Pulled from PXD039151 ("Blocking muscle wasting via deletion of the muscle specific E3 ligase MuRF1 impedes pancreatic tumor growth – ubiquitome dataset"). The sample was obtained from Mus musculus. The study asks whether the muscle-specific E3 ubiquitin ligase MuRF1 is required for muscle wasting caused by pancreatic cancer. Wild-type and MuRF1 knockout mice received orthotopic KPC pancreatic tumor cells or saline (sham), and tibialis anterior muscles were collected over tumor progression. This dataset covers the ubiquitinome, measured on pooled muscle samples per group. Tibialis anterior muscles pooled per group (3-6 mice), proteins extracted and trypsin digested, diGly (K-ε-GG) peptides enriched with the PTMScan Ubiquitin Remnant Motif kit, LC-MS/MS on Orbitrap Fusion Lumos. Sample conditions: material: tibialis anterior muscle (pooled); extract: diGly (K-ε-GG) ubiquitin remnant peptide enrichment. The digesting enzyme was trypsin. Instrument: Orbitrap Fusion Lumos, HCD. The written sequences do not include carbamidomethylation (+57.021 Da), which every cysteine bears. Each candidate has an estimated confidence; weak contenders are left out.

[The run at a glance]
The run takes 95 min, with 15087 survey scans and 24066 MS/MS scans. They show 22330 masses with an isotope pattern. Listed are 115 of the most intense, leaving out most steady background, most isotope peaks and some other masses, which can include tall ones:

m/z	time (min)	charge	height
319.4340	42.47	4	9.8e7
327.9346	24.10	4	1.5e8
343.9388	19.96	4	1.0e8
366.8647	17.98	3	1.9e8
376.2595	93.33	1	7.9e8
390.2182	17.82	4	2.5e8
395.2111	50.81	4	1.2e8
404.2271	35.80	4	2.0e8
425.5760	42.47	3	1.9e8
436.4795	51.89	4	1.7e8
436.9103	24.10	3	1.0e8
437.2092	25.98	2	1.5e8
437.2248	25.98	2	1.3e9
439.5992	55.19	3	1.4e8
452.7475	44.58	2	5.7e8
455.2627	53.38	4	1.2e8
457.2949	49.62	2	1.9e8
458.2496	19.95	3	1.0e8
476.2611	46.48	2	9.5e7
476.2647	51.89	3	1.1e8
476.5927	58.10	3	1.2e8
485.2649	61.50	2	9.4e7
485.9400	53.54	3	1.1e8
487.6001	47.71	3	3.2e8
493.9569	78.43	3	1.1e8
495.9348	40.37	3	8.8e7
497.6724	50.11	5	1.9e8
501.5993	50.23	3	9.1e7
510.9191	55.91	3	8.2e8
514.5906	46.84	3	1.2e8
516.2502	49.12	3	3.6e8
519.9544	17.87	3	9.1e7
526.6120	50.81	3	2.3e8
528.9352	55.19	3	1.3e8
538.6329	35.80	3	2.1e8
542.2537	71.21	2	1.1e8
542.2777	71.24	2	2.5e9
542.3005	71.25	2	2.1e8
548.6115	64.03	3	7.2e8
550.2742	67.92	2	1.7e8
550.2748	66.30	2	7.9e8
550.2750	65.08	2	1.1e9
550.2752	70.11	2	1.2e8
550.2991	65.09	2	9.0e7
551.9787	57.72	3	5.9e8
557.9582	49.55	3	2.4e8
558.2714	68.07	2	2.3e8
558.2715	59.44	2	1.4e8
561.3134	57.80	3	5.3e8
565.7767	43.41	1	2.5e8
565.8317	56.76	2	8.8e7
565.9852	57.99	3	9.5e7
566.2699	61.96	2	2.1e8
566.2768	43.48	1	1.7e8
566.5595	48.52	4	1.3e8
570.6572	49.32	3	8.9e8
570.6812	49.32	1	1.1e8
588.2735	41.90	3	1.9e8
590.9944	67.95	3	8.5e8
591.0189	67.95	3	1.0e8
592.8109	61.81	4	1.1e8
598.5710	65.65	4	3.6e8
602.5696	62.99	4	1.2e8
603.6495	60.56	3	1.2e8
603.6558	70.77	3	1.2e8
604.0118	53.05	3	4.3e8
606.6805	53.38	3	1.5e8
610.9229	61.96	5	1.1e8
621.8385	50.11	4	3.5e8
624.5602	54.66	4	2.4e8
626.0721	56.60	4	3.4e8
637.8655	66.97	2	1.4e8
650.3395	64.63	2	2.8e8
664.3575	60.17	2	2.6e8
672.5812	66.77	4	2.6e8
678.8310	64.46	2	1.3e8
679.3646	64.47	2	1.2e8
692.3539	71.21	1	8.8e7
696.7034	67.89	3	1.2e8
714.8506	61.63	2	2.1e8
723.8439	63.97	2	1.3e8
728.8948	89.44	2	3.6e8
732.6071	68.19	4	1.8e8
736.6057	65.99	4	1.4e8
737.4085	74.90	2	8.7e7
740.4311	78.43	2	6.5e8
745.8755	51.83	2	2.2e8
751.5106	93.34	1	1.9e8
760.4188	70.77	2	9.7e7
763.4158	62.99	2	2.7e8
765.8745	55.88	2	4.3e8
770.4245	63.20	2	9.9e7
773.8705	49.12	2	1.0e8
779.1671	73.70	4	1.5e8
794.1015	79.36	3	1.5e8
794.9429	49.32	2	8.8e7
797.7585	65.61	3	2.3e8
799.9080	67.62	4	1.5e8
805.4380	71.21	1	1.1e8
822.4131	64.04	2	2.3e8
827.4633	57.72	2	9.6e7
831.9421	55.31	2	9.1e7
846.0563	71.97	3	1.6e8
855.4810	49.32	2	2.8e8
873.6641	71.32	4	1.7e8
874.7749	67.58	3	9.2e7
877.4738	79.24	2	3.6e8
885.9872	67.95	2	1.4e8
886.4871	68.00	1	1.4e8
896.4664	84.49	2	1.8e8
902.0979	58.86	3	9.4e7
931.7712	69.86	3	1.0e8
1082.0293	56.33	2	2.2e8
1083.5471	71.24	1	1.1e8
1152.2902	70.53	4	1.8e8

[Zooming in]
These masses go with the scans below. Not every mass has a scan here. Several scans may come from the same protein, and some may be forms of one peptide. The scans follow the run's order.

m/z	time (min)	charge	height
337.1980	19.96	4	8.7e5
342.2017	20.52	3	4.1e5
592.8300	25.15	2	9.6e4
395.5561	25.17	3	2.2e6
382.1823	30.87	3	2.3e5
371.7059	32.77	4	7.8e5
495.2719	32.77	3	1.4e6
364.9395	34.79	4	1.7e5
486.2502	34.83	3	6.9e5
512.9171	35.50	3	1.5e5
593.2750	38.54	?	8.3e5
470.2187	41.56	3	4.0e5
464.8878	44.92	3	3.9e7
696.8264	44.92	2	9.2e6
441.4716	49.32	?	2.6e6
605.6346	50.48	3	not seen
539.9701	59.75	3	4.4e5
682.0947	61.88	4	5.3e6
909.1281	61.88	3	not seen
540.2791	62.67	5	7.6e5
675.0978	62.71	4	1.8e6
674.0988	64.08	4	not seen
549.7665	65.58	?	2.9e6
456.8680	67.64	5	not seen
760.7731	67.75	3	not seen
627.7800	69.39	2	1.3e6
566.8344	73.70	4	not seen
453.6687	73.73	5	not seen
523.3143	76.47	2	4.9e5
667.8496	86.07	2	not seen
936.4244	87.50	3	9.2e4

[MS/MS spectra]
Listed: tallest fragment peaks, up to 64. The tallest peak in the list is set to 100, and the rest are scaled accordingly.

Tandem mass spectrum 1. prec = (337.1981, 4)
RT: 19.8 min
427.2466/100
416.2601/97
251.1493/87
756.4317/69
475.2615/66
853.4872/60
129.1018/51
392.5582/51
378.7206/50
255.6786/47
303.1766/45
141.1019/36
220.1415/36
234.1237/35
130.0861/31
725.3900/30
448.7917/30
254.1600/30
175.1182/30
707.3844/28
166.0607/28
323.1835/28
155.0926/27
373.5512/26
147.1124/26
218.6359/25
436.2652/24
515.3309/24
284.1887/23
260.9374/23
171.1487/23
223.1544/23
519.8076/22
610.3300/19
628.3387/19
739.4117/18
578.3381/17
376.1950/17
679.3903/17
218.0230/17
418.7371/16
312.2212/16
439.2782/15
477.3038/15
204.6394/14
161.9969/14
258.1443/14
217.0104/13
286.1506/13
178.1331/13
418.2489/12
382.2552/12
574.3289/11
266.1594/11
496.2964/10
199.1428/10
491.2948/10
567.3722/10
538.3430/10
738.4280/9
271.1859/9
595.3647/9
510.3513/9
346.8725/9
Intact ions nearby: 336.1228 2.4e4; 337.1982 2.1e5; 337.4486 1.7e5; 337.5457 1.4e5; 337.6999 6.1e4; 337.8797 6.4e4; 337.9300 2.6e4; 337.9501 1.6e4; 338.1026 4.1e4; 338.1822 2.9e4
Ions assigned: 427.2466: y7++, 251.1493: b2, 756.4317: y6, 853.4872: y7, 129.1018: y1-H2O, 378.7206: y6++, 130.0861: y1-NH3, 707.3844: PPRVQE internal, 147.1124: y1, 223.1544: a2, 610.3300: PRVQE internal, 739.4117: y6-NH3, 578.3381: PPRVQ internal, 418.7371: y7-NH3++, 258.1443: y2-H2O, 738.4280: y6-H2O
Sequence: LHK(gg)PPRVQEK (strong, 90%)
Protein: Alpha-actinin-3 (Actn3, O88990)

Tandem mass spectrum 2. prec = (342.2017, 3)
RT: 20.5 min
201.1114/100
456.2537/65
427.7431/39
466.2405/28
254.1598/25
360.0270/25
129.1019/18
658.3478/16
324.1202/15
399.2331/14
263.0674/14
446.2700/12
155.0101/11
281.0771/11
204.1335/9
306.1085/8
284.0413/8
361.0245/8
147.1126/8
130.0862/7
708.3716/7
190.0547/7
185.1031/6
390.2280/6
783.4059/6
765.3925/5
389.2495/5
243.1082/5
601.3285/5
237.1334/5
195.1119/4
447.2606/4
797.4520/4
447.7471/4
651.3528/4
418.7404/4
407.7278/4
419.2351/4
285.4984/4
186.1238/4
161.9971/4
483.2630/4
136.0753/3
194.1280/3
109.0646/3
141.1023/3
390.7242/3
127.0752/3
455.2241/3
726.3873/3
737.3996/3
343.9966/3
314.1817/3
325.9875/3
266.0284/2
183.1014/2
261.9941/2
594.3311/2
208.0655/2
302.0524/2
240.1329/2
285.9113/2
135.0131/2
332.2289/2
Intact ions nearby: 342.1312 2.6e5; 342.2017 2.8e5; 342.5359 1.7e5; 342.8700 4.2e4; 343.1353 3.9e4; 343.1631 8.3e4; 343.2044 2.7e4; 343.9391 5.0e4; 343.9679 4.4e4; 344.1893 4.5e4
Ions assigned: 456.2537: y7++, 466.2405: PRPD internal, 129.1019: y1-H2O, 658.3478: y5, 446.2700: y3, 204.1335: y2, 147.1126: y1, 130.0862: y1-NH3, 708.3716: PRPDK(gg) internal, 765.3925: PRPDK(gg)G internal, 407.7278: y6++, 186.1238: y2-H2O, 455.2241: PDK(gg) internal
Sequence: LPRPDK(gg)GK (very strong, 99%)
Protein: Alpha-actinin-3 (Actn3, O88990)

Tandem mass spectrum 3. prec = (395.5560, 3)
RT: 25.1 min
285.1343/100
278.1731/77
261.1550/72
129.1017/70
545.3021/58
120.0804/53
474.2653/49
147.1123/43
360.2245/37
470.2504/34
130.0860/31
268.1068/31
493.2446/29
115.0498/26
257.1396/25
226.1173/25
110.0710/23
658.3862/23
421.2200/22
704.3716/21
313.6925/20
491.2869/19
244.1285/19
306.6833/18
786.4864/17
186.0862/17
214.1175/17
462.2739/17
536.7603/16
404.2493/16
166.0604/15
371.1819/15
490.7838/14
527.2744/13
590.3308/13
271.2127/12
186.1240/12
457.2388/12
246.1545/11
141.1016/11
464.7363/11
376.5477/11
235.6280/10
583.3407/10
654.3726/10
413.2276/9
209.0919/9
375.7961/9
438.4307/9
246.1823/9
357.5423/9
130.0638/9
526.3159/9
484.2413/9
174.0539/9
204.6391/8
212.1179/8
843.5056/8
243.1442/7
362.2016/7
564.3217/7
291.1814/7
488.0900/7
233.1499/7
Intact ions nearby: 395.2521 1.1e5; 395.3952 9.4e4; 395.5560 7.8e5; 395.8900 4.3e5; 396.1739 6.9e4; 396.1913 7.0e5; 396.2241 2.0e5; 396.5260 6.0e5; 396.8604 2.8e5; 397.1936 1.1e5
Ions assigned: 285.1343: b2, 261.1550: y2, 129.1017: y1-H2O, 545.3021: y5, 120.0804: immonium F, 474.2653: y4, 147.1123: y1, 360.2245: y3, 130.0860: y1-NH3, 257.1396: a2, 110.0710: immonium H, 658.3862: y6, 244.1285: y2-NH3, 186.0862: AN internal, 214.1175: NV internal, 527.2744: b3, 186.1240: NV-CO internal, 457.2388: y4-NH3, 243.1442: y2-H2O, 564.3217: HK(gg)IA internal
Sequence: FHK(gg)IANVNK (very strong, 99%)
Protein: Alpha-actinin-3 (Actn3, O88990) (or a close relative)

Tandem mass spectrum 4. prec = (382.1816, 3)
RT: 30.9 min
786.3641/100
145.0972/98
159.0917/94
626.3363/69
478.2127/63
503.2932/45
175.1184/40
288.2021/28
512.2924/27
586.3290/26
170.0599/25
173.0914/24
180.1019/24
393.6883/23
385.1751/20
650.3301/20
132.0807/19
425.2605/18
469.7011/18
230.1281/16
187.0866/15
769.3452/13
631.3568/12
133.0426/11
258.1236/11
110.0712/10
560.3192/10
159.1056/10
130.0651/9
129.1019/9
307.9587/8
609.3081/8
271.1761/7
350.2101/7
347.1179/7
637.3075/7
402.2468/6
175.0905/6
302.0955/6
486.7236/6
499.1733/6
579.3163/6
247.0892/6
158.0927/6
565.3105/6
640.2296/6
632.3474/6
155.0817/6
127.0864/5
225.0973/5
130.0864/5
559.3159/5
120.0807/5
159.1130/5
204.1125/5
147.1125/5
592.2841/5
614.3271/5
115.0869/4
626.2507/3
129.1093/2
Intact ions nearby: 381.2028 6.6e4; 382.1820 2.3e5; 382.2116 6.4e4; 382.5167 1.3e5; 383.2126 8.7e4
Ions assigned: 786.3641: y6, 145.0972: a2, 159.0917: immonium W, 626.3363: y5, 478.2127: y7-NH3++, 175.1184: y1, 288.2021: y2, 512.2924: y4, 173.0914: b2, 393.6883: y6++, 385.1751: y6-NH3++, 425.2605: y3, 230.1281: AW-CO internal, 769.3452: y6-NH3, 133.0426: immonium C(cam), 258.1236: AW internal, 110.0712: immonium H, 609.3081: y5-NH3, 271.1761: y2-NH3, 347.1179: WC internal, 486.7236: y7++, 499.1733: CNSH internal, 158.0927: y1-NH3, 155.0817: b2-H2O, 225.0973: SH internal
Sequence: TAWCNSHLR (very strong, 99%)
Protein: Alpha-actinin-3 (Actn3, O88990) (or a close relative)

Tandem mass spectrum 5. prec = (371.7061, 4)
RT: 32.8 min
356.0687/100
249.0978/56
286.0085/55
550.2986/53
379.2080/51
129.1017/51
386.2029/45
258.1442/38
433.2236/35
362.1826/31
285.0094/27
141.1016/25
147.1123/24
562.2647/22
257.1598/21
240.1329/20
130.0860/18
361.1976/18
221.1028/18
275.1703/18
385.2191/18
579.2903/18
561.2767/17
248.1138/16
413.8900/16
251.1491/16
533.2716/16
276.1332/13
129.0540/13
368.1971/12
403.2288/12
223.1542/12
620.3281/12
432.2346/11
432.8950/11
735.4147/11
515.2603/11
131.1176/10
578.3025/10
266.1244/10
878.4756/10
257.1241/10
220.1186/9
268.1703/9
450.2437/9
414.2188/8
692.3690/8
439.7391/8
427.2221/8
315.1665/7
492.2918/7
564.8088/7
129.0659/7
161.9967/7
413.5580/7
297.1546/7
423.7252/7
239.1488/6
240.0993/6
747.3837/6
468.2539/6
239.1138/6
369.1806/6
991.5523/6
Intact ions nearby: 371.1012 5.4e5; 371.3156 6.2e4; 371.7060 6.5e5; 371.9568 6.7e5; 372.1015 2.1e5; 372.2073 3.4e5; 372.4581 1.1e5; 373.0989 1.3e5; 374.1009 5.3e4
Ions assigned: 550.2986: y4, 379.2080: b3, 129.1017: y1-H2O, 386.2029: y3-NH3, 258.1442: y2-NH3, 362.1826: b3-NH3, 147.1123: y1, 257.1598: y2-H2O, 130.0860: y1-NH3, 361.1976: b8+++, 275.1703: y2, 385.2191: y3-H2O, 533.2716: y4-NH3, 403.2288: y3, 450.2437: QHLA internal, 692.3690: b6, 492.2918: b4
Sequence: LQHLAEK(gg)FQQK (very strong, 99%)
Protein: Alpha-actinin-3 (Actn3, O88990)

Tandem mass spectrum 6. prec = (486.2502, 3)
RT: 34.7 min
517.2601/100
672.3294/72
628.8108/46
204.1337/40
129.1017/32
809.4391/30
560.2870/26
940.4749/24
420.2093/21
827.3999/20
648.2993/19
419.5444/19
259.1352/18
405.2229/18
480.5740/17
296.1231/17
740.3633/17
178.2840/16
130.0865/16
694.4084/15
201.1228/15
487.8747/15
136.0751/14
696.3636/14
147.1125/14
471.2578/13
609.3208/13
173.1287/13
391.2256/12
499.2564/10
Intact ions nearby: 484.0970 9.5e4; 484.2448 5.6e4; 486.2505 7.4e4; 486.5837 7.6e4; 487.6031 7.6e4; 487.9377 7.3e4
Ions assigned: 517.2601: y5, 672.3294: y12++, 628.8108: y11++, 204.1337: y2, 129.1017: y1-H2O, 809.4391: b7, 560.2870: y10++, 940.4749: b8, 420.2093: y4, 648.2993: y6, 419.5444: y11+++, 259.1352: y5++, 405.2229: b7++, 480.5740: precursor-NH3+++, 130.0865: y1-NH3, 201.1228: b2, 147.1125: y1, 173.1287: a2
Sequence: LSHRPAFMPSEGK (very strong, 99%)
Protein: Alpha-actinin-3 (Actn3, O88990)

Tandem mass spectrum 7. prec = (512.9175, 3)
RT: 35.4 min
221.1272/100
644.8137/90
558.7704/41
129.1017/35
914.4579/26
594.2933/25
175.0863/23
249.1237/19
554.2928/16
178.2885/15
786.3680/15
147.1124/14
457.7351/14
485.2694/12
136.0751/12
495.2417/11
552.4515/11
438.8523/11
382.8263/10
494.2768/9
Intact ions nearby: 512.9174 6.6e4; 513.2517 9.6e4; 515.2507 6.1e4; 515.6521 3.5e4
Ions assigned: 221.1272: a2, 644.8137: y10++, 558.7704: y8++, 129.1017: y1-H2O, 914.4579: y7, 594.2933: y9++, 249.1237: b2, 147.1124: y1, 457.7351: y7++
Sequence: TFTAW(ox)CNSHLRK (weak, 40%)
Protein: Alpha-actinin-3 (Actn3, O88990) (or a close relative), if the peptide is right

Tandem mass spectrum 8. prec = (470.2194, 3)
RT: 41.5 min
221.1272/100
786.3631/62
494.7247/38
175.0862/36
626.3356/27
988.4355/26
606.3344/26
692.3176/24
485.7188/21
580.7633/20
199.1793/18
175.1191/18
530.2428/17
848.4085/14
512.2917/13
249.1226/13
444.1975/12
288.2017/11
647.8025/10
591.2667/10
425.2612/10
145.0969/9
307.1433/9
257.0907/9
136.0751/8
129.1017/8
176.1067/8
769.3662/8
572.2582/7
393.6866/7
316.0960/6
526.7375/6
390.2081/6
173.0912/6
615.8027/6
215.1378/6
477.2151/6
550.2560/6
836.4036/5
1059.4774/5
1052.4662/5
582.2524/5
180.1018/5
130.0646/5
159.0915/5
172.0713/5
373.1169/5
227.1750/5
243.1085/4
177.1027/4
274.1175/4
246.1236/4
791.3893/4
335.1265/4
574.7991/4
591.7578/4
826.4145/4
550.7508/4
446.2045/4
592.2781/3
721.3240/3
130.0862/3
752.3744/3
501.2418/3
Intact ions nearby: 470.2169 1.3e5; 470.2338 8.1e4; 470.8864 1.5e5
Against scan 4, the neutral mass is about 264.11 Da heavier. The peaks in common include that scan's y1, y2, y3, y4, y5, y6 and y6++.
Ions assigned: 221.1272: a2, 786.3631: y6, 494.7247: y7++, 626.3356: y5, 988.4355: y7, 485.7188: y7-H2O++, 580.7633: y9++, 175.1191: y1, 530.2428: y8++, 512.2917: y4, 249.1226: b2, 288.2017: y2, 425.2612: y3, 145.0969: TA-CO internal, 572.2582: y9-NH3++, 393.6866: y6++, 173.0912: TA internal, 1059.4774: y8, 159.0915: immonium W, 274.1175: AW(ox) internal, 246.1236: AW(ox)-CO internal
Sequence: TFTAW(ox)CNSHLR (strong, 90%)
Protein: Alpha-actinin-3 (Actn3, O88990) (or a close relative)

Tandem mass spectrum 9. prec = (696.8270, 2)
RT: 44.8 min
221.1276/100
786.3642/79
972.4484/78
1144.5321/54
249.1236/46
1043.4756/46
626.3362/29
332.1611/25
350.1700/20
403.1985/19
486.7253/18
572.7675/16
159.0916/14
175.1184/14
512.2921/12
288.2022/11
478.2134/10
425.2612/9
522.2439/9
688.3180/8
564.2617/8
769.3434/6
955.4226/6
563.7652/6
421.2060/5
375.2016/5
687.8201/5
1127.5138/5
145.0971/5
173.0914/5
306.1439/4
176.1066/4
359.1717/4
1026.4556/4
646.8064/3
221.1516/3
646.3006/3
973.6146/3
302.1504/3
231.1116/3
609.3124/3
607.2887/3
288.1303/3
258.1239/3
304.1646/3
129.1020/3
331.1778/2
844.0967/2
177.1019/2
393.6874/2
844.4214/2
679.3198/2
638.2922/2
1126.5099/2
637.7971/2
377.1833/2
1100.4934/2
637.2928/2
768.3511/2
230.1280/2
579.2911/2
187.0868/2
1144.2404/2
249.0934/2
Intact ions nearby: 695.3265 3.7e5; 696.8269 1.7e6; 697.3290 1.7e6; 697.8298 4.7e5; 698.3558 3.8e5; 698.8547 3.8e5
Compared with scan 8, the neutral mass is about 16.00 Da lighter. Shared peaks include scan 8's b2, y1, y2, y3, y4, y5, y6 and y6++. Moved by the same mass, divided by the ion's charge: scan 8's y7 to 972.4484, y7++ to 486.7253, y8 to 1043.4756, y8++ to 522.2439, y9++ to 572.7675.
Ions assigned: 221.1276: a2, 786.3642: y6, 972.4484: y7, 1144.5321: y9, 249.1236: b2, 1043.4756: y8, 626.3362: y5, 332.1611: b3-H2O, 350.1700: b3, 403.1985: b4-H2O, 486.7253: y7++, 572.7675: y9++, 159.0916: immonium W, 175.1184: y1, 512.2921: y4, 288.2022: y2, 478.2134: y7-NH3++, 425.2612: y3, 522.2439: y8++, 688.3180: precursor-NH3++, 564.2617: y9-H2O++ isotope, 769.3434: y6-NH3, 955.4226: y7-NH3, 563.7652: y9-H2O++, 421.2060: b4, 687.8201: precursor-H2O++, 145.0971: TA-CO internal, 173.0914: TA internal, 359.1717: TAW internal, 1026.4556: y8-NH3, 646.8064: y10++ isotope, 646.3006: y10++, 231.1116: b2-H2O, 609.3124: y5-NH3, 607.2887: b5, 258.1239: AW internal, 393.6874: y6++, 1126.5099: y9-H2O, 637.7971: y10-H2O++ isotope, 637.2928: y10-H2O++, 768.3511: y6-H2O, 230.1280: AW-CO internal, 579.2911: a5
Sequence: TFTAWCNSHLR (very strong, 99%)
Protein: Alpha-actinin-3 (Actn3, O88990) (or a close relative)

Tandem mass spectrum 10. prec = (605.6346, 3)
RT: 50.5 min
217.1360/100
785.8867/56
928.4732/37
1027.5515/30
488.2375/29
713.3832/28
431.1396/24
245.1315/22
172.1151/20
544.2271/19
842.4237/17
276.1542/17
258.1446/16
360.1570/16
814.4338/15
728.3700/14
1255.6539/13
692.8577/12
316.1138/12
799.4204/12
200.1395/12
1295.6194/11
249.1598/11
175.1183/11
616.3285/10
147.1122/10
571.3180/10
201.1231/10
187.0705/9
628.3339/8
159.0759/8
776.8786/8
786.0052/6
Ions assigned: 217.1360: a2, 785.8867: y14++, 928.4732: y8, 1027.5515: y9, 488.2375: y4, 713.3832: y6, 431.1396: DAED internal, 245.1315: b2, 842.4237: y15++, 276.1542: y2, 258.1446: y2-H2O, 360.1570: b3, 814.4338: y7, 728.3700: y13++, 1255.6539: y11, 692.8577: y12++, 316.1138: DAE internal, 616.3285: y5, 147.1122: y1, 187.0705: DA internal, 628.3339: y11++, 159.0759: DA-CO internal, 776.8786: y14-H2O++
Sequence: MLDAEDIVNTPKPDEK (very strong, 99%)
Protein: Alpha-actinin-3 (Actn3, O88990)

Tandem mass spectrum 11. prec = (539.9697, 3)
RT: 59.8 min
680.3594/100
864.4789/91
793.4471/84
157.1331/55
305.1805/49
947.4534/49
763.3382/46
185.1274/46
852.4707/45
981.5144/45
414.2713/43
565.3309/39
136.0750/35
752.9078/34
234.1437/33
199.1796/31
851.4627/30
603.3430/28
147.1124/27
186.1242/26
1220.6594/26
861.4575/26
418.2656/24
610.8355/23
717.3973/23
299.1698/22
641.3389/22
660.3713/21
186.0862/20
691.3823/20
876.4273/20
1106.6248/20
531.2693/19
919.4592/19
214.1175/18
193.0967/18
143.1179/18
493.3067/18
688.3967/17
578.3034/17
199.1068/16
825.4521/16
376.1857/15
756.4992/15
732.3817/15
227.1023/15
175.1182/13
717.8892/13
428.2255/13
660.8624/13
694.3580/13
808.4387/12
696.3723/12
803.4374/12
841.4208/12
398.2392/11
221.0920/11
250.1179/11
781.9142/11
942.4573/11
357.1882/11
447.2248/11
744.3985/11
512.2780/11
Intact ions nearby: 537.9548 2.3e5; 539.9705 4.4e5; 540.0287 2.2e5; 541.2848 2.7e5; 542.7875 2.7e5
Ions assigned: 680.3594: y6, 864.4789: y8, 793.4471: y7, 157.1331: a2, 305.1805: y3, 185.1274: b2, 565.3309: y5, 752.9078: y13++, 234.1437: y2, 147.1124: y1, 186.1242: NV-CO internal, 1220.6594: y10, 418.2656: y4, 610.8355: y10++, 717.3973: y12++, 299.1698: b3, 660.3713: y11++, 186.0862: AN internal, 1106.6248: y9, 214.1175: NV internal, 825.4521: b7, 376.1857: LDF internal, 428.2255: NK(gg)A internal, 808.4387: b7-NH3, 398.2392: b4, 357.1882: NK(gg) internal, 447.2248: ALDF internal, 744.3985: y13-NH3++, 512.2780: b5
Sequence: IANVNK(gg)ALDFIASK (very strong, 99%)
Protein: Alpha-actinin-3 (Actn3, O88990)

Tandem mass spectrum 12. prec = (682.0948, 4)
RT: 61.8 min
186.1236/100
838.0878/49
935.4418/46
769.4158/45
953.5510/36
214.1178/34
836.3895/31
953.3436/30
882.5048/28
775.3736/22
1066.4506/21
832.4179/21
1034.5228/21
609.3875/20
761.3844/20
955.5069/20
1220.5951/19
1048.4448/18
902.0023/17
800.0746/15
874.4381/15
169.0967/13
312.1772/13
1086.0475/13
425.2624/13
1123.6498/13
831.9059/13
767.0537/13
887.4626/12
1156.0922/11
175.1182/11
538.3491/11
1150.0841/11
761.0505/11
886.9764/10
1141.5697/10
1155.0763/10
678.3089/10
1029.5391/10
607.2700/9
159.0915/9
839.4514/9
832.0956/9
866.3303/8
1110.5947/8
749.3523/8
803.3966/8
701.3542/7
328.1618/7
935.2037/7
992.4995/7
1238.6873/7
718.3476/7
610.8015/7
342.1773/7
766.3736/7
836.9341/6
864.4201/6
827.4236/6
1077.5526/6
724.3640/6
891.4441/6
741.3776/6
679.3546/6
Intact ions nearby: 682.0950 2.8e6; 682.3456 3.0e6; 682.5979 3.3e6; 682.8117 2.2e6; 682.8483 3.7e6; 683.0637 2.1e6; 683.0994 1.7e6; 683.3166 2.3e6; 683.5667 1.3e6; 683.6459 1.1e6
Ions assigned: 186.1236: a2, 838.0878: y21+++, 935.4418: b8-H2O, 769.4158: y6, 953.5510: y8, 214.1178: b2, 882.5048: y7, 609.3875: y5, 955.5069: y16++, 800.0746: y20+++, 312.1772: y2, 1086.0475: y18++, 425.2624: y3, 1123.6498: y10, 767.0537: y19+++, 175.1182: y1, 538.3491: y4, 1150.0841: y19++, 886.9764: y15++, 1141.5697: y19-NH3++, 159.0915: immonium W, 328.1618: b3, 1238.6873: y11, 342.1773: NVQ internal, 827.4236: y14-H2O++, 1077.5526: y18-NH3++, 724.3640: y18+++
Sequence: NVNVQNFHTSW(diox)KDGLALCALIHR (moderate, 80%)
Protein: Alpha-actinin-3 (Actn3, O88990), if the peptide is right

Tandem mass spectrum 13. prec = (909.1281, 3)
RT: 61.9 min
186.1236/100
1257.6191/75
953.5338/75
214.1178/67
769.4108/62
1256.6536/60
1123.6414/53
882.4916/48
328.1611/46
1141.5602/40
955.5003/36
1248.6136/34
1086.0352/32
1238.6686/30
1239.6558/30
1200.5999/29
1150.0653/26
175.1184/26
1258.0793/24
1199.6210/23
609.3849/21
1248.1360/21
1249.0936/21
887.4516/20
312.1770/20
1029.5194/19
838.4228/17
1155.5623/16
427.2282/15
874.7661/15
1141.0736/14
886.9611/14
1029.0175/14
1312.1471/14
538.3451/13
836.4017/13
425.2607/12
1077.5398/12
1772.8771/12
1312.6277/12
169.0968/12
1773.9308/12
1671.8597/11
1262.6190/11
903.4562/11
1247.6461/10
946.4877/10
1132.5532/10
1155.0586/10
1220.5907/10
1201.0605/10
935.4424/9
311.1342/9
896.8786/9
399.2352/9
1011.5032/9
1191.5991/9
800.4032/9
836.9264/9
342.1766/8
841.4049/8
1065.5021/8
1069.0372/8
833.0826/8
Ions assigned: 186.1236: a2, 953.5338: y8, 214.1178: b2, 769.4108: y6, 1123.6414: y10, 882.4916: y7, 328.1611: b3, 955.5003: y16++, 1086.0352: y18++, 1238.6686: y11, 1150.0653: y19++, 175.1184: y1, 1199.6210: y20++, 609.3849: y5, 1248.1360: y21-NH3++, 312.1770: y2, 1029.5194: y17++ isotope, 427.2282: b4, 1141.0736: y19-H2O++, 886.9611: y15++, 1029.0175: y17++, 538.3451: y4, 425.2607: y3, 1077.5398: y18-NH3++, 1772.8771: y15, 1671.8597: y14, 903.4562: precursor-NH3+++, 946.4877: y16-H2O++, 935.4424: b8-H2O, 311.1342: b3-NH3, 399.2352: a4, 342.1766: NVQ internal
Sequence: NVNVQNFHTSW(diox)KDGLALCALIHR (moderate, 80%)
Protein: Alpha-actinin-3 (Actn3, O88990), if the peptide is right

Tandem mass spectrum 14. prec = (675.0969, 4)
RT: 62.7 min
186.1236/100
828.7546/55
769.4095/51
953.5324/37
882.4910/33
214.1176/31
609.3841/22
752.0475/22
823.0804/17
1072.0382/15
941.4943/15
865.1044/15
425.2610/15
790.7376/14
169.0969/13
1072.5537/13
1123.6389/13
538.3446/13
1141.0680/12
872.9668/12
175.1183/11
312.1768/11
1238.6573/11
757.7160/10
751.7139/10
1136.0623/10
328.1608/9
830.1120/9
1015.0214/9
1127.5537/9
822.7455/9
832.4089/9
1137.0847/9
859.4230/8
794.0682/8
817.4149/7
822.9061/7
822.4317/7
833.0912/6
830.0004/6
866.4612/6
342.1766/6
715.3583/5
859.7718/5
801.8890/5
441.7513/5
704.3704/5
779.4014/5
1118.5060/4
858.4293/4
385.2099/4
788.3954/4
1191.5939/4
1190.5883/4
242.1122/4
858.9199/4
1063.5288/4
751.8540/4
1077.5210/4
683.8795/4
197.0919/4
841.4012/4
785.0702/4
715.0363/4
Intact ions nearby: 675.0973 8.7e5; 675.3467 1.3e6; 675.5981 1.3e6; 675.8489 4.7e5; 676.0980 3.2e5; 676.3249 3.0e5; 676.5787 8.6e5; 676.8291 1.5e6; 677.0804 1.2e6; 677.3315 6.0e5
Ions assigned: 186.1236: a2, 828.7546: y21+++, 769.4095: y6, 953.5324: y8, 882.4910: y7, 214.1176: b2, 609.3841: y5, 1072.0382: y18++, 941.4943: y16++, 425.2610: y3, 790.7376: y20+++, 1123.6389: y10, 538.3446: y4, 872.9668: y15++, 175.1183: y1, 312.1768: y2, 1238.6573: y11, 757.7160: y19+++, 1136.0623: y19++, 328.1608: b3, 1015.0214: y17++, 1127.5537: y19-NH3++, 822.4317: y14++, 342.1766: NVQ internal, 441.7513: y7++, 385.2099: y6++, 1063.5288: y18-NH3++, 683.8795: y12++, 197.0919: b2-NH3, 715.0363: y18+++
Sequence: NVNVQNFHTSW(kyn)KDGLALCALIHR (strong, 85%)
Protein: Alpha-actinin-3 (Actn3, O88990)

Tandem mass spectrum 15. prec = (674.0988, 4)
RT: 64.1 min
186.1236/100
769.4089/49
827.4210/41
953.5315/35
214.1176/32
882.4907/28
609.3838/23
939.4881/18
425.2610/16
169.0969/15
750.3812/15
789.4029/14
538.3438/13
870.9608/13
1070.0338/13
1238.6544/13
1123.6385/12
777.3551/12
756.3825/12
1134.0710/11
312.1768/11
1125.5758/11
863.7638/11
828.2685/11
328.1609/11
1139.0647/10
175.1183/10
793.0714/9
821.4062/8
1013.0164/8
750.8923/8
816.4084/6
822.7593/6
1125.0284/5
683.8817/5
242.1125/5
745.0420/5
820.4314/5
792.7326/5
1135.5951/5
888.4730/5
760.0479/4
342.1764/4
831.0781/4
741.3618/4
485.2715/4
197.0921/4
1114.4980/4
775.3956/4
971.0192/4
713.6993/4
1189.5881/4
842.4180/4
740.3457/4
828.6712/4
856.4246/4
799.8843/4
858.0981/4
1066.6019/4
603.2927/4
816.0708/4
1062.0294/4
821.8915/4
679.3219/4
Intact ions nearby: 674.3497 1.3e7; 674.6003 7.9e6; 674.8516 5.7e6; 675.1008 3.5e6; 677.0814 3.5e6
Compared with scan 14, this peptide measures about 3.99 Da lighter. Shared peaks include scan 14's y4, y5, y6, y7, y8, y10, y11 and y12++. Moved by the same mass, divided by the ion's charge: that scan's y14++ to 820.4314, y15++ to 870.9608, y16++ to 939.4881, y17++ to 1013.0164, y18++ to 1070.0338.
Ions assigned: 186.1236: a2, 769.4089: y6, 827.4210: y21+++, 953.5315: y8, 214.1176: b2, 882.4907: y7, 609.3838: y5, 939.4881: y16++, 425.2610: y3, 789.4029: y20+++, 538.3438: y4, 870.9608: y15++, 1070.0338: y18++, 1238.6544: y11, 1123.6385: y10, 777.3551: b13-NH3++, 756.3825: y19+++, 1134.0710: y19++, 312.1768: y2, 1125.5758: y19-NH3++, 328.1609: b3, 175.1183: y1, 1013.0164: y17++, 816.4084: b7, 683.8817: y12++, 820.4314: y14++, 342.1764: NVQ internal, 197.0921: b2-NH3, 713.6993: y18+++, 1066.6019: y9
Sequence: NVNVQNFHTSWKDGLALCALIHR (very strong, 99%)
Protein: Alpha-actinin-3 (Actn3, O88990)

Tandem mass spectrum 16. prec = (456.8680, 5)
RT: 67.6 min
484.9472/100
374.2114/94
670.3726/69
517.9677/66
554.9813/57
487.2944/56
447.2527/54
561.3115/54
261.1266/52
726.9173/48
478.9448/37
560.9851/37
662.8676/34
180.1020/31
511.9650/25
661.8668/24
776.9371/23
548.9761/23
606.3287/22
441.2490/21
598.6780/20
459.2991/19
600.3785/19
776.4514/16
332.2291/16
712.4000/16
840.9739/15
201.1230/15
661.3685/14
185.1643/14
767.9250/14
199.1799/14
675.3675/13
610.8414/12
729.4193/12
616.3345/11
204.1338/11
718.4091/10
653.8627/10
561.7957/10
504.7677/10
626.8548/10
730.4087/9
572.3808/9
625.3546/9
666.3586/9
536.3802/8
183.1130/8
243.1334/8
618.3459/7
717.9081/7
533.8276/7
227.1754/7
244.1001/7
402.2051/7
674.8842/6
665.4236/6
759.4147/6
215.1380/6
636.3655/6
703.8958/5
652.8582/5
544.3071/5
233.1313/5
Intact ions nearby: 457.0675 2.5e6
Ions assigned: 484.9472: y13+++, 374.2114: b3, 670.3726: y12++, 517.9677: y14+++, 487.2944: b4, 447.2527: y4, 261.1266: b2, 726.9173: y13++, 560.9851: y15+++, 661.8668: y12-NH3++, 598.6780: y16+++, 459.2991: a4, 600.3785: b5, 776.4514: y14++, 332.2291: y3, 840.9739: y15++, 201.1230: IS internal, 661.3685: y12-H2O++, 199.1799: LL-CO internal, 729.4193: b6, 204.1338: y2, 718.4091: y13-NH3++, 626.8548: y11++, 572.3808: a5, 536.3802: b5-CH4SO, 183.1130: IS-H2O internal, 243.1334: LE internal, 618.3459: y11-NH3++, 717.9081: y13-H2O++, 533.8276: y9++, 227.1754: LL internal, 665.4236: b6-CH4SO, 215.1380: LE-CO internal, 544.3071: y5, 233.1313: a2
Sequence: LM(ox)LLLEVISGERLPRPDKGK (very strong, 99%)
Protein: Alpha-actinin-3 (Actn3, O88990)

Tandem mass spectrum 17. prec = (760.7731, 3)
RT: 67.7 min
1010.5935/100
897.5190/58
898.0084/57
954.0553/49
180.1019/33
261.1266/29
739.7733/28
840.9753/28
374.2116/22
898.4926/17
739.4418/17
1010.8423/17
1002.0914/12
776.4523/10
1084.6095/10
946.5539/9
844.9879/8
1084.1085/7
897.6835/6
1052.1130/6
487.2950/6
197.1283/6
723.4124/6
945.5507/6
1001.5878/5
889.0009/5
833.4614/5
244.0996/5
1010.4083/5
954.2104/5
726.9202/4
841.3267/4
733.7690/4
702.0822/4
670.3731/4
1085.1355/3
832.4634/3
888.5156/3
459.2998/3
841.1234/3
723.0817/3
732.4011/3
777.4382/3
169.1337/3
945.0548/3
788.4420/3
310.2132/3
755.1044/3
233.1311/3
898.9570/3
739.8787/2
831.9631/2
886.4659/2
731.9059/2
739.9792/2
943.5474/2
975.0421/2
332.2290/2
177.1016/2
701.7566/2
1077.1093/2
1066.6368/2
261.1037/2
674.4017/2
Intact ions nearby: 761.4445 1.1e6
Same neutral mass as scan 16, at another charge and at about the same time. Shared peaks include that scan's b2, b3, b4, y3, y12++, y13++, y14++ and y15++.
Ions assigned: 1010.5935: y18++, 897.5190: y16++, 954.0553: y17++, 261.1266: b2, 739.7733: precursor-CH4SO+++ isotope, 840.9753: y15++, 374.2116: b3, 739.4418: precursor-CH4SO+++, 1002.0914: y18-NH3++, 776.4523: y14++, 1084.6095: y19++ isotope, 1084.1085: y19++, 1052.1130: y19-CH4SO++, 487.2950: b4, 197.1283: b2-CH4SO, 723.4124: y19+++ isotope, 945.5507: y17-NH3++, 1001.5878: y18-H2O++, 889.0009: y16-NH3++, 726.9202: y13++, 670.3731: y12++, 832.4634: y15-NH3++, 888.5156: y16-H2O++, 459.2998: a4, 723.0817: y19+++, 945.0548: y17-H2O++, 310.2132: b3-CH4SO, 755.1044: precursor-NH3+++, 233.1311: a2, 831.9631: y15-H2O++, 975.0421: b17++, 332.2290: y3, 1066.6368: y9
Sequence: LM(ox)LLLEVISGERLPRPDKGK (very strong, 98%)
Protein: Alpha-actinin-3 (Actn3, O88990)

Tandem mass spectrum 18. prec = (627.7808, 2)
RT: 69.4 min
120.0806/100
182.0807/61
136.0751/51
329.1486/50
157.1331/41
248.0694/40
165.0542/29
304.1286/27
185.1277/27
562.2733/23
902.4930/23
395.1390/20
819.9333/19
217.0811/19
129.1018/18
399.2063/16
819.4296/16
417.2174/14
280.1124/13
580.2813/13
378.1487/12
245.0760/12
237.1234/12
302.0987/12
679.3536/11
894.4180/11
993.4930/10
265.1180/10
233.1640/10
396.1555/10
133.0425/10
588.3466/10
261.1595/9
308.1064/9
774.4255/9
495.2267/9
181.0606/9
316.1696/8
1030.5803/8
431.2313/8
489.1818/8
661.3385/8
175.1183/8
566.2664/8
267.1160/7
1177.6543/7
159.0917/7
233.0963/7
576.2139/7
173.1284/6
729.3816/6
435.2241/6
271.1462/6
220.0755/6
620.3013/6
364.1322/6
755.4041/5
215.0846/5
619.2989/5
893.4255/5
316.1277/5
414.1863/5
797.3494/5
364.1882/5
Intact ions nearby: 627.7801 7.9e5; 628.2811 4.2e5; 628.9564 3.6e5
Ions assigned: 120.0806: immonium F, 182.0807: y1, 136.0751: immonium Y, 329.1486: y2, 157.1331: a2, 248.0694: SC internal, 185.1277: b2, 562.2733: b5-H2O, 395.1390: SCF internal, 399.2063: b4-H2O, 417.2174: b4, 280.1124: CF-CO internal, 580.2813: b5, 237.1234: TY-CO internal, 679.3536: b6, 265.1180: TY internal, 133.0425: immonium C(cam), 308.1064: CF internal, 495.2267: MTYV internal, 316.1696: b3, 489.1818: y3, 661.3385: b6-H2O, 233.0963: MT internal, 576.2139: y4, 220.0755: SC-CO internal, 215.0846: MT-H2O internal, 364.1882: TYV internal
Sequence: AIMTYVSCFY (very strong, 99%)
Protein: Alpha-actinin-3 (Actn3, O88990) (or a close relative)

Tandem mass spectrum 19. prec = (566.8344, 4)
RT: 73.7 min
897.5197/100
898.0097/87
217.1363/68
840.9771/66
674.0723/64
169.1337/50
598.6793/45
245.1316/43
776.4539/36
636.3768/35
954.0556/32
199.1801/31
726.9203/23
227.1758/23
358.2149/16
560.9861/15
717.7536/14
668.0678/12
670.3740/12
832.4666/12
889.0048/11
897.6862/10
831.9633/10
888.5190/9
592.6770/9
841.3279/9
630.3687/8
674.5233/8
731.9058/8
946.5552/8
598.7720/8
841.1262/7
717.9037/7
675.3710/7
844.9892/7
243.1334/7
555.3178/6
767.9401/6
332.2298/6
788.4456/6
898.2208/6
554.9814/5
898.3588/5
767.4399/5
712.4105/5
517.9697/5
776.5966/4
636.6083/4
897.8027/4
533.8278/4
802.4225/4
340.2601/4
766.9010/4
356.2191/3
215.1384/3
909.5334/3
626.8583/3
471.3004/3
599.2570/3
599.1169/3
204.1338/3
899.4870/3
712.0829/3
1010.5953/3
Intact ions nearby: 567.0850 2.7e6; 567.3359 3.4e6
Compared with scan 17, the neutral mass is about 15.99 Da lighter. Shared peaks include scan 17's y3, y12++, y13++, y14++, y15++, y16++, y17++ and y18++. Moved by the same mass, divided by the ion's charge: that scan's b2 to 245.1316, b3 to 358.2149, b4 to 471.3004, y19+++ to 717.7536.
Ions assigned: 897.5197: y16++, 217.1363: a2, 840.9771: y15++, 674.0723: y18+++, 598.6793: y16+++, 245.1316: b2, 776.4539: y14++, 636.3768: y17+++, 954.0556: y17++, 199.1801: LL-CO internal, 726.9203: y13++, 227.1758: LL internal, 358.2149: b3, 560.9861: y15+++, 717.7536: y19+++, 670.3740: y12++, 832.4666: y15-NH3++, 889.0048: y16-NH3++, 831.9633: y15-H2O++, 888.5190: y16-H2O++, 717.9037: y13-H2O++, 243.1334: LE internal, 767.9401: y14-NH3++, 332.2298: y3, 767.4399: y14-H2O++, 517.9697: y14+++, 533.8278: y9++, 340.2601: LLL internal, 356.2191: y9+++, 215.1384: LE-CO internal, 909.5334: b16++, 626.8583: y11++, 471.3004: b4, 204.1338: y2, 1010.5953: y18++
Sequence: LMLLLEVISGERLPRPDKGK (very strong, 98%)
Protein: Alpha-actinin-3 (Actn3, O88990)

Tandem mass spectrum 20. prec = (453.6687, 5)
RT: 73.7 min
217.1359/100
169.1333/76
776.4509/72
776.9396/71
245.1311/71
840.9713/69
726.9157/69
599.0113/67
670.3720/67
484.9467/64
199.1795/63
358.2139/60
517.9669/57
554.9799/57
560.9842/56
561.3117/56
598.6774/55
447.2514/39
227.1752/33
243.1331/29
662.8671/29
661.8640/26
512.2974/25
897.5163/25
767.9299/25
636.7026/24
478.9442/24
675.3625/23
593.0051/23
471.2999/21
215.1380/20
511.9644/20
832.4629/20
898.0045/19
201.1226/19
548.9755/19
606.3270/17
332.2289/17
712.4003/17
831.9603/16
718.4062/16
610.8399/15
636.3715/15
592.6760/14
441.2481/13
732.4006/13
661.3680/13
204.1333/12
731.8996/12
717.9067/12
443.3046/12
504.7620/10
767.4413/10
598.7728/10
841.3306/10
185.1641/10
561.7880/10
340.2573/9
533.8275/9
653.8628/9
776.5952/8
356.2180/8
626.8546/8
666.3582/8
Same neutral mass as scan 19, in a different charge state and at about the same time. The peaks in common include that scan's y13++, y14++, y14+++, y15++, y15+++, y16++, y16+++ and y17+++.
Ions assigned: 217.1359: a2, 776.4509: y14++, 245.1311: b2, 840.9713: y15++, 726.9157: y13++, 599.0113: y16+++ isotope, 670.3720: y12++, 484.9467: y13+++, 199.1795: LL-CO internal, 358.2139: b3, 517.9669: y14+++, 560.9842: y15+++, 598.6774: y16+++, 447.2514: y4, 227.1752: LL internal, 243.1331: LE internal, 661.8640: y12-NH3++, 897.5163: y16++, 767.9299: y14-NH3++, 636.7026: y17+++ isotope, 471.2999: b4, 215.1380: LE-CO internal, 832.4629: y15-NH3++, 201.1226: IS internal, 332.2289: y3, 831.9603: y15-H2O++, 718.4062: y13-NH3++, 636.3715: y17+++, 661.3680: y12-H2O++, 204.1333: y2, 717.9067: y13-H2O++, 443.3046: a4, 767.4413: y14-H2O++, 340.2573: LLL internal, 533.8275: y9++, 356.2180: y9+++, 626.8546: y11++
Sequence: LMLLLEVISGERLPRPDKGK (very strong, 98%)
Protein: Alpha-actinin-3 (Actn3, O88990)

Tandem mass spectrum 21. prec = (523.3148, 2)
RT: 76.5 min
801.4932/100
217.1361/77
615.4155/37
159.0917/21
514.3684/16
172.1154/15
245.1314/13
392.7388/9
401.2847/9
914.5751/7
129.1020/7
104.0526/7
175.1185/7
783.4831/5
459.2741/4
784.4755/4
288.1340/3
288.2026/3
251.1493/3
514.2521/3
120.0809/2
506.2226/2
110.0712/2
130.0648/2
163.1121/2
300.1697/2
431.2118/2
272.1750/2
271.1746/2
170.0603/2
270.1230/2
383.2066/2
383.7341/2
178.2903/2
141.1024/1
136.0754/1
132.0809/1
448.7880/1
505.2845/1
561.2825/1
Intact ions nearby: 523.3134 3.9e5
Ions assigned: 801.4932: y6, 217.1361: a2, 615.4155: y5, 159.0917: immonium W, 514.3684: y4, 245.1314: b2, 392.7388: y6-NH3++, 401.2847: y3, 914.5751: y7, 104.0526: immonium M, 175.1185: y1, 783.4831: y6-H2O, 784.4755: y6-NH3, 288.1340: WT internal, 288.2026: y2, 514.2521: b4-H2O, 300.1697: IW internal, 431.2118: b3, 272.1750: IW-CO internal, 271.1746: y2-NH3, 270.1230: WT-H2O internal, 448.7880: y7-H2O++
Sequence: MIWTIILR (very strong, 99%)
Protein: Alpha-actinin-3 (Actn3, O88990) (or a close relative)

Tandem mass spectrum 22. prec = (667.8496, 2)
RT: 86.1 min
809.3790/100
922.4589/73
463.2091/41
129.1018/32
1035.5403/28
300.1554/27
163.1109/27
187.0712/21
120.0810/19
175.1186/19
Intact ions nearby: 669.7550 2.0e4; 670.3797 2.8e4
Ions assigned: 809.3790: y5, 922.4589: y6, 129.1018: y1-H2O, 1035.5403: y7, 300.1554: b3, 187.0712: b2
Sequence: EGLLLW(diox)CQRK (weak, 40%)
Protein: Alpha-actinin-3 (Actn3, O88990) (or a close relative), if the peptide is right

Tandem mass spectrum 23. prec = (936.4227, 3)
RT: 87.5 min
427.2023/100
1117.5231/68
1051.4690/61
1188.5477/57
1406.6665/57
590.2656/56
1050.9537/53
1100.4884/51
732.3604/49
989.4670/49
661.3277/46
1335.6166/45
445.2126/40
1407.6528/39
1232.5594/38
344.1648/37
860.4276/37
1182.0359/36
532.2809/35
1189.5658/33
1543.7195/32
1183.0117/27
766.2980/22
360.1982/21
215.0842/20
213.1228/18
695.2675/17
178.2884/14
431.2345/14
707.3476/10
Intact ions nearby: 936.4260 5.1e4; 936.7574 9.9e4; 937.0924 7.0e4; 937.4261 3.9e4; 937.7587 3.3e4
Ions assigned: 427.2023: b4-H2O, 1117.5231: y11, 1188.5477: y12, 1406.6665: y14, 590.2656: b5-H2O, 1050.9537: y19++, 1100.4884: y20++, 732.3604: y7, 989.4670: y9, 661.3277: y6, 1335.6166: y13, 445.2126: b4, 1232.5594: y22++, 344.1648: b3, 860.4276: y8, 1182.0359: y21++, 532.2809: y5, 1543.7195: y15, 360.1982: y3, 213.1228: b2, 431.2345: y4, 707.3476: b6
Sequence: (fo)-AIMTYVSCFYHAFAGAEQAETAANR (strong, 85%)
Protein: Alpha-actinin-3 (Actn3, O88990) (or a close relative)

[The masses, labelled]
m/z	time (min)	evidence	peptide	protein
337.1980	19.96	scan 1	LHK(gg)PPRVQEK	Actn3
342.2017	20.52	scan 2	LPRPDK(gg)GK	Actn3
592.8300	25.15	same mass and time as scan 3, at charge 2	FHK(gg)IANVNK	Actn3 (or a close relative)
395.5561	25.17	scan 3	FHK(gg)IANVNK	Actn3 (or a close relative)
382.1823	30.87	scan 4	TAWCNSHLR	Actn3 (or a close relative)
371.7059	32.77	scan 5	LQHLAEK(gg)FQQK	Actn3
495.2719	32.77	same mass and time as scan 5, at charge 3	LQHLAEK(gg)FQQK	Actn3
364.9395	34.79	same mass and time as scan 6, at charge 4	LSHRPAFMPSEGK	Actn3
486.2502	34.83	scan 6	LSHRPAFMPSEGK	Actn3
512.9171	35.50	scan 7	TFTAW(ox)CNSHLRK (only a guess)	Actn3 (or a close relative), if the peptide is right
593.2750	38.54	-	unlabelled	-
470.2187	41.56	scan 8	TFTAW(ox)CNSHLR	Actn3 (or a close relative)
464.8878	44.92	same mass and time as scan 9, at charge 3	TFTAWCNSHLR	Actn3 (or a close relative)
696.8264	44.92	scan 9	TFTAWCNSHLR	Actn3 (or a close relative)
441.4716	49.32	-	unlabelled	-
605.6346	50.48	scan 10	MLDAEDIVNTPKPDEK	Actn3
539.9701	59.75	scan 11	IANVNK(gg)ALDFIASK	Actn3
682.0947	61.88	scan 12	NVNVQNFHTSW(diox)KDGLALCALIHR (uncertain)	Actn3, if the peptide is right
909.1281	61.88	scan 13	NVNVQNFHTSW(diox)KDGLALCALIHR (uncertain)	Actn3, if the peptide is right
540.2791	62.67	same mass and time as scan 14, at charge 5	NVNVQNFHTSW(kyn)KDGLALCALIHR	Actn3
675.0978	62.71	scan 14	NVNVQNFHTSW(kyn)KDGLALCALIHR	Actn3
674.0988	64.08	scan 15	NVNVQNFHTSWKDGLALCALIHR	Actn3
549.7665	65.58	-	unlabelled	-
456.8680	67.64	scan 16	LM(ox)LLLEVISGERLPRPDKGK	Actn3
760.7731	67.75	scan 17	LM(ox)LLLEVISGERLPRPDKGK	Actn3
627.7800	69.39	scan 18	AIMTYVSCFY	Actn3 (or a close relative)
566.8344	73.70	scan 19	LMLLLEVISGERLPRPDKGK	Actn3
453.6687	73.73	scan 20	LMLLLEVISGERLPRPDKGK	Actn3
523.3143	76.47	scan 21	MIWTIILR	Actn3 (or a close relative)
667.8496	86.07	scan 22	EGLLLW(diox)CQRK (only a guess)	Actn3 (or a close relative), if the peptide is right
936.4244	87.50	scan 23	(fo)-AIMTYVSCFYHAFAGAEQAETAANR	Actn3 (or a close relative)

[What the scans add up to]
- Scans 1, 2, 3, 4, 5, 6, 8, 9, 10, 11, 14, 15, 16, 17, 18, 19, 20, 21 and 23: 14 peptides of Alpha-actinin-3 (Actn3, O88990). These scans cover residues 49-59, 78-97, 100-116, 139-146, 176-198, 234-274, 335-344, 360-372 and 405-415 of its 900 residues. 6 of the peptides could also come from a close relative. Scans 7, 12, 13 and 22 may belong here too.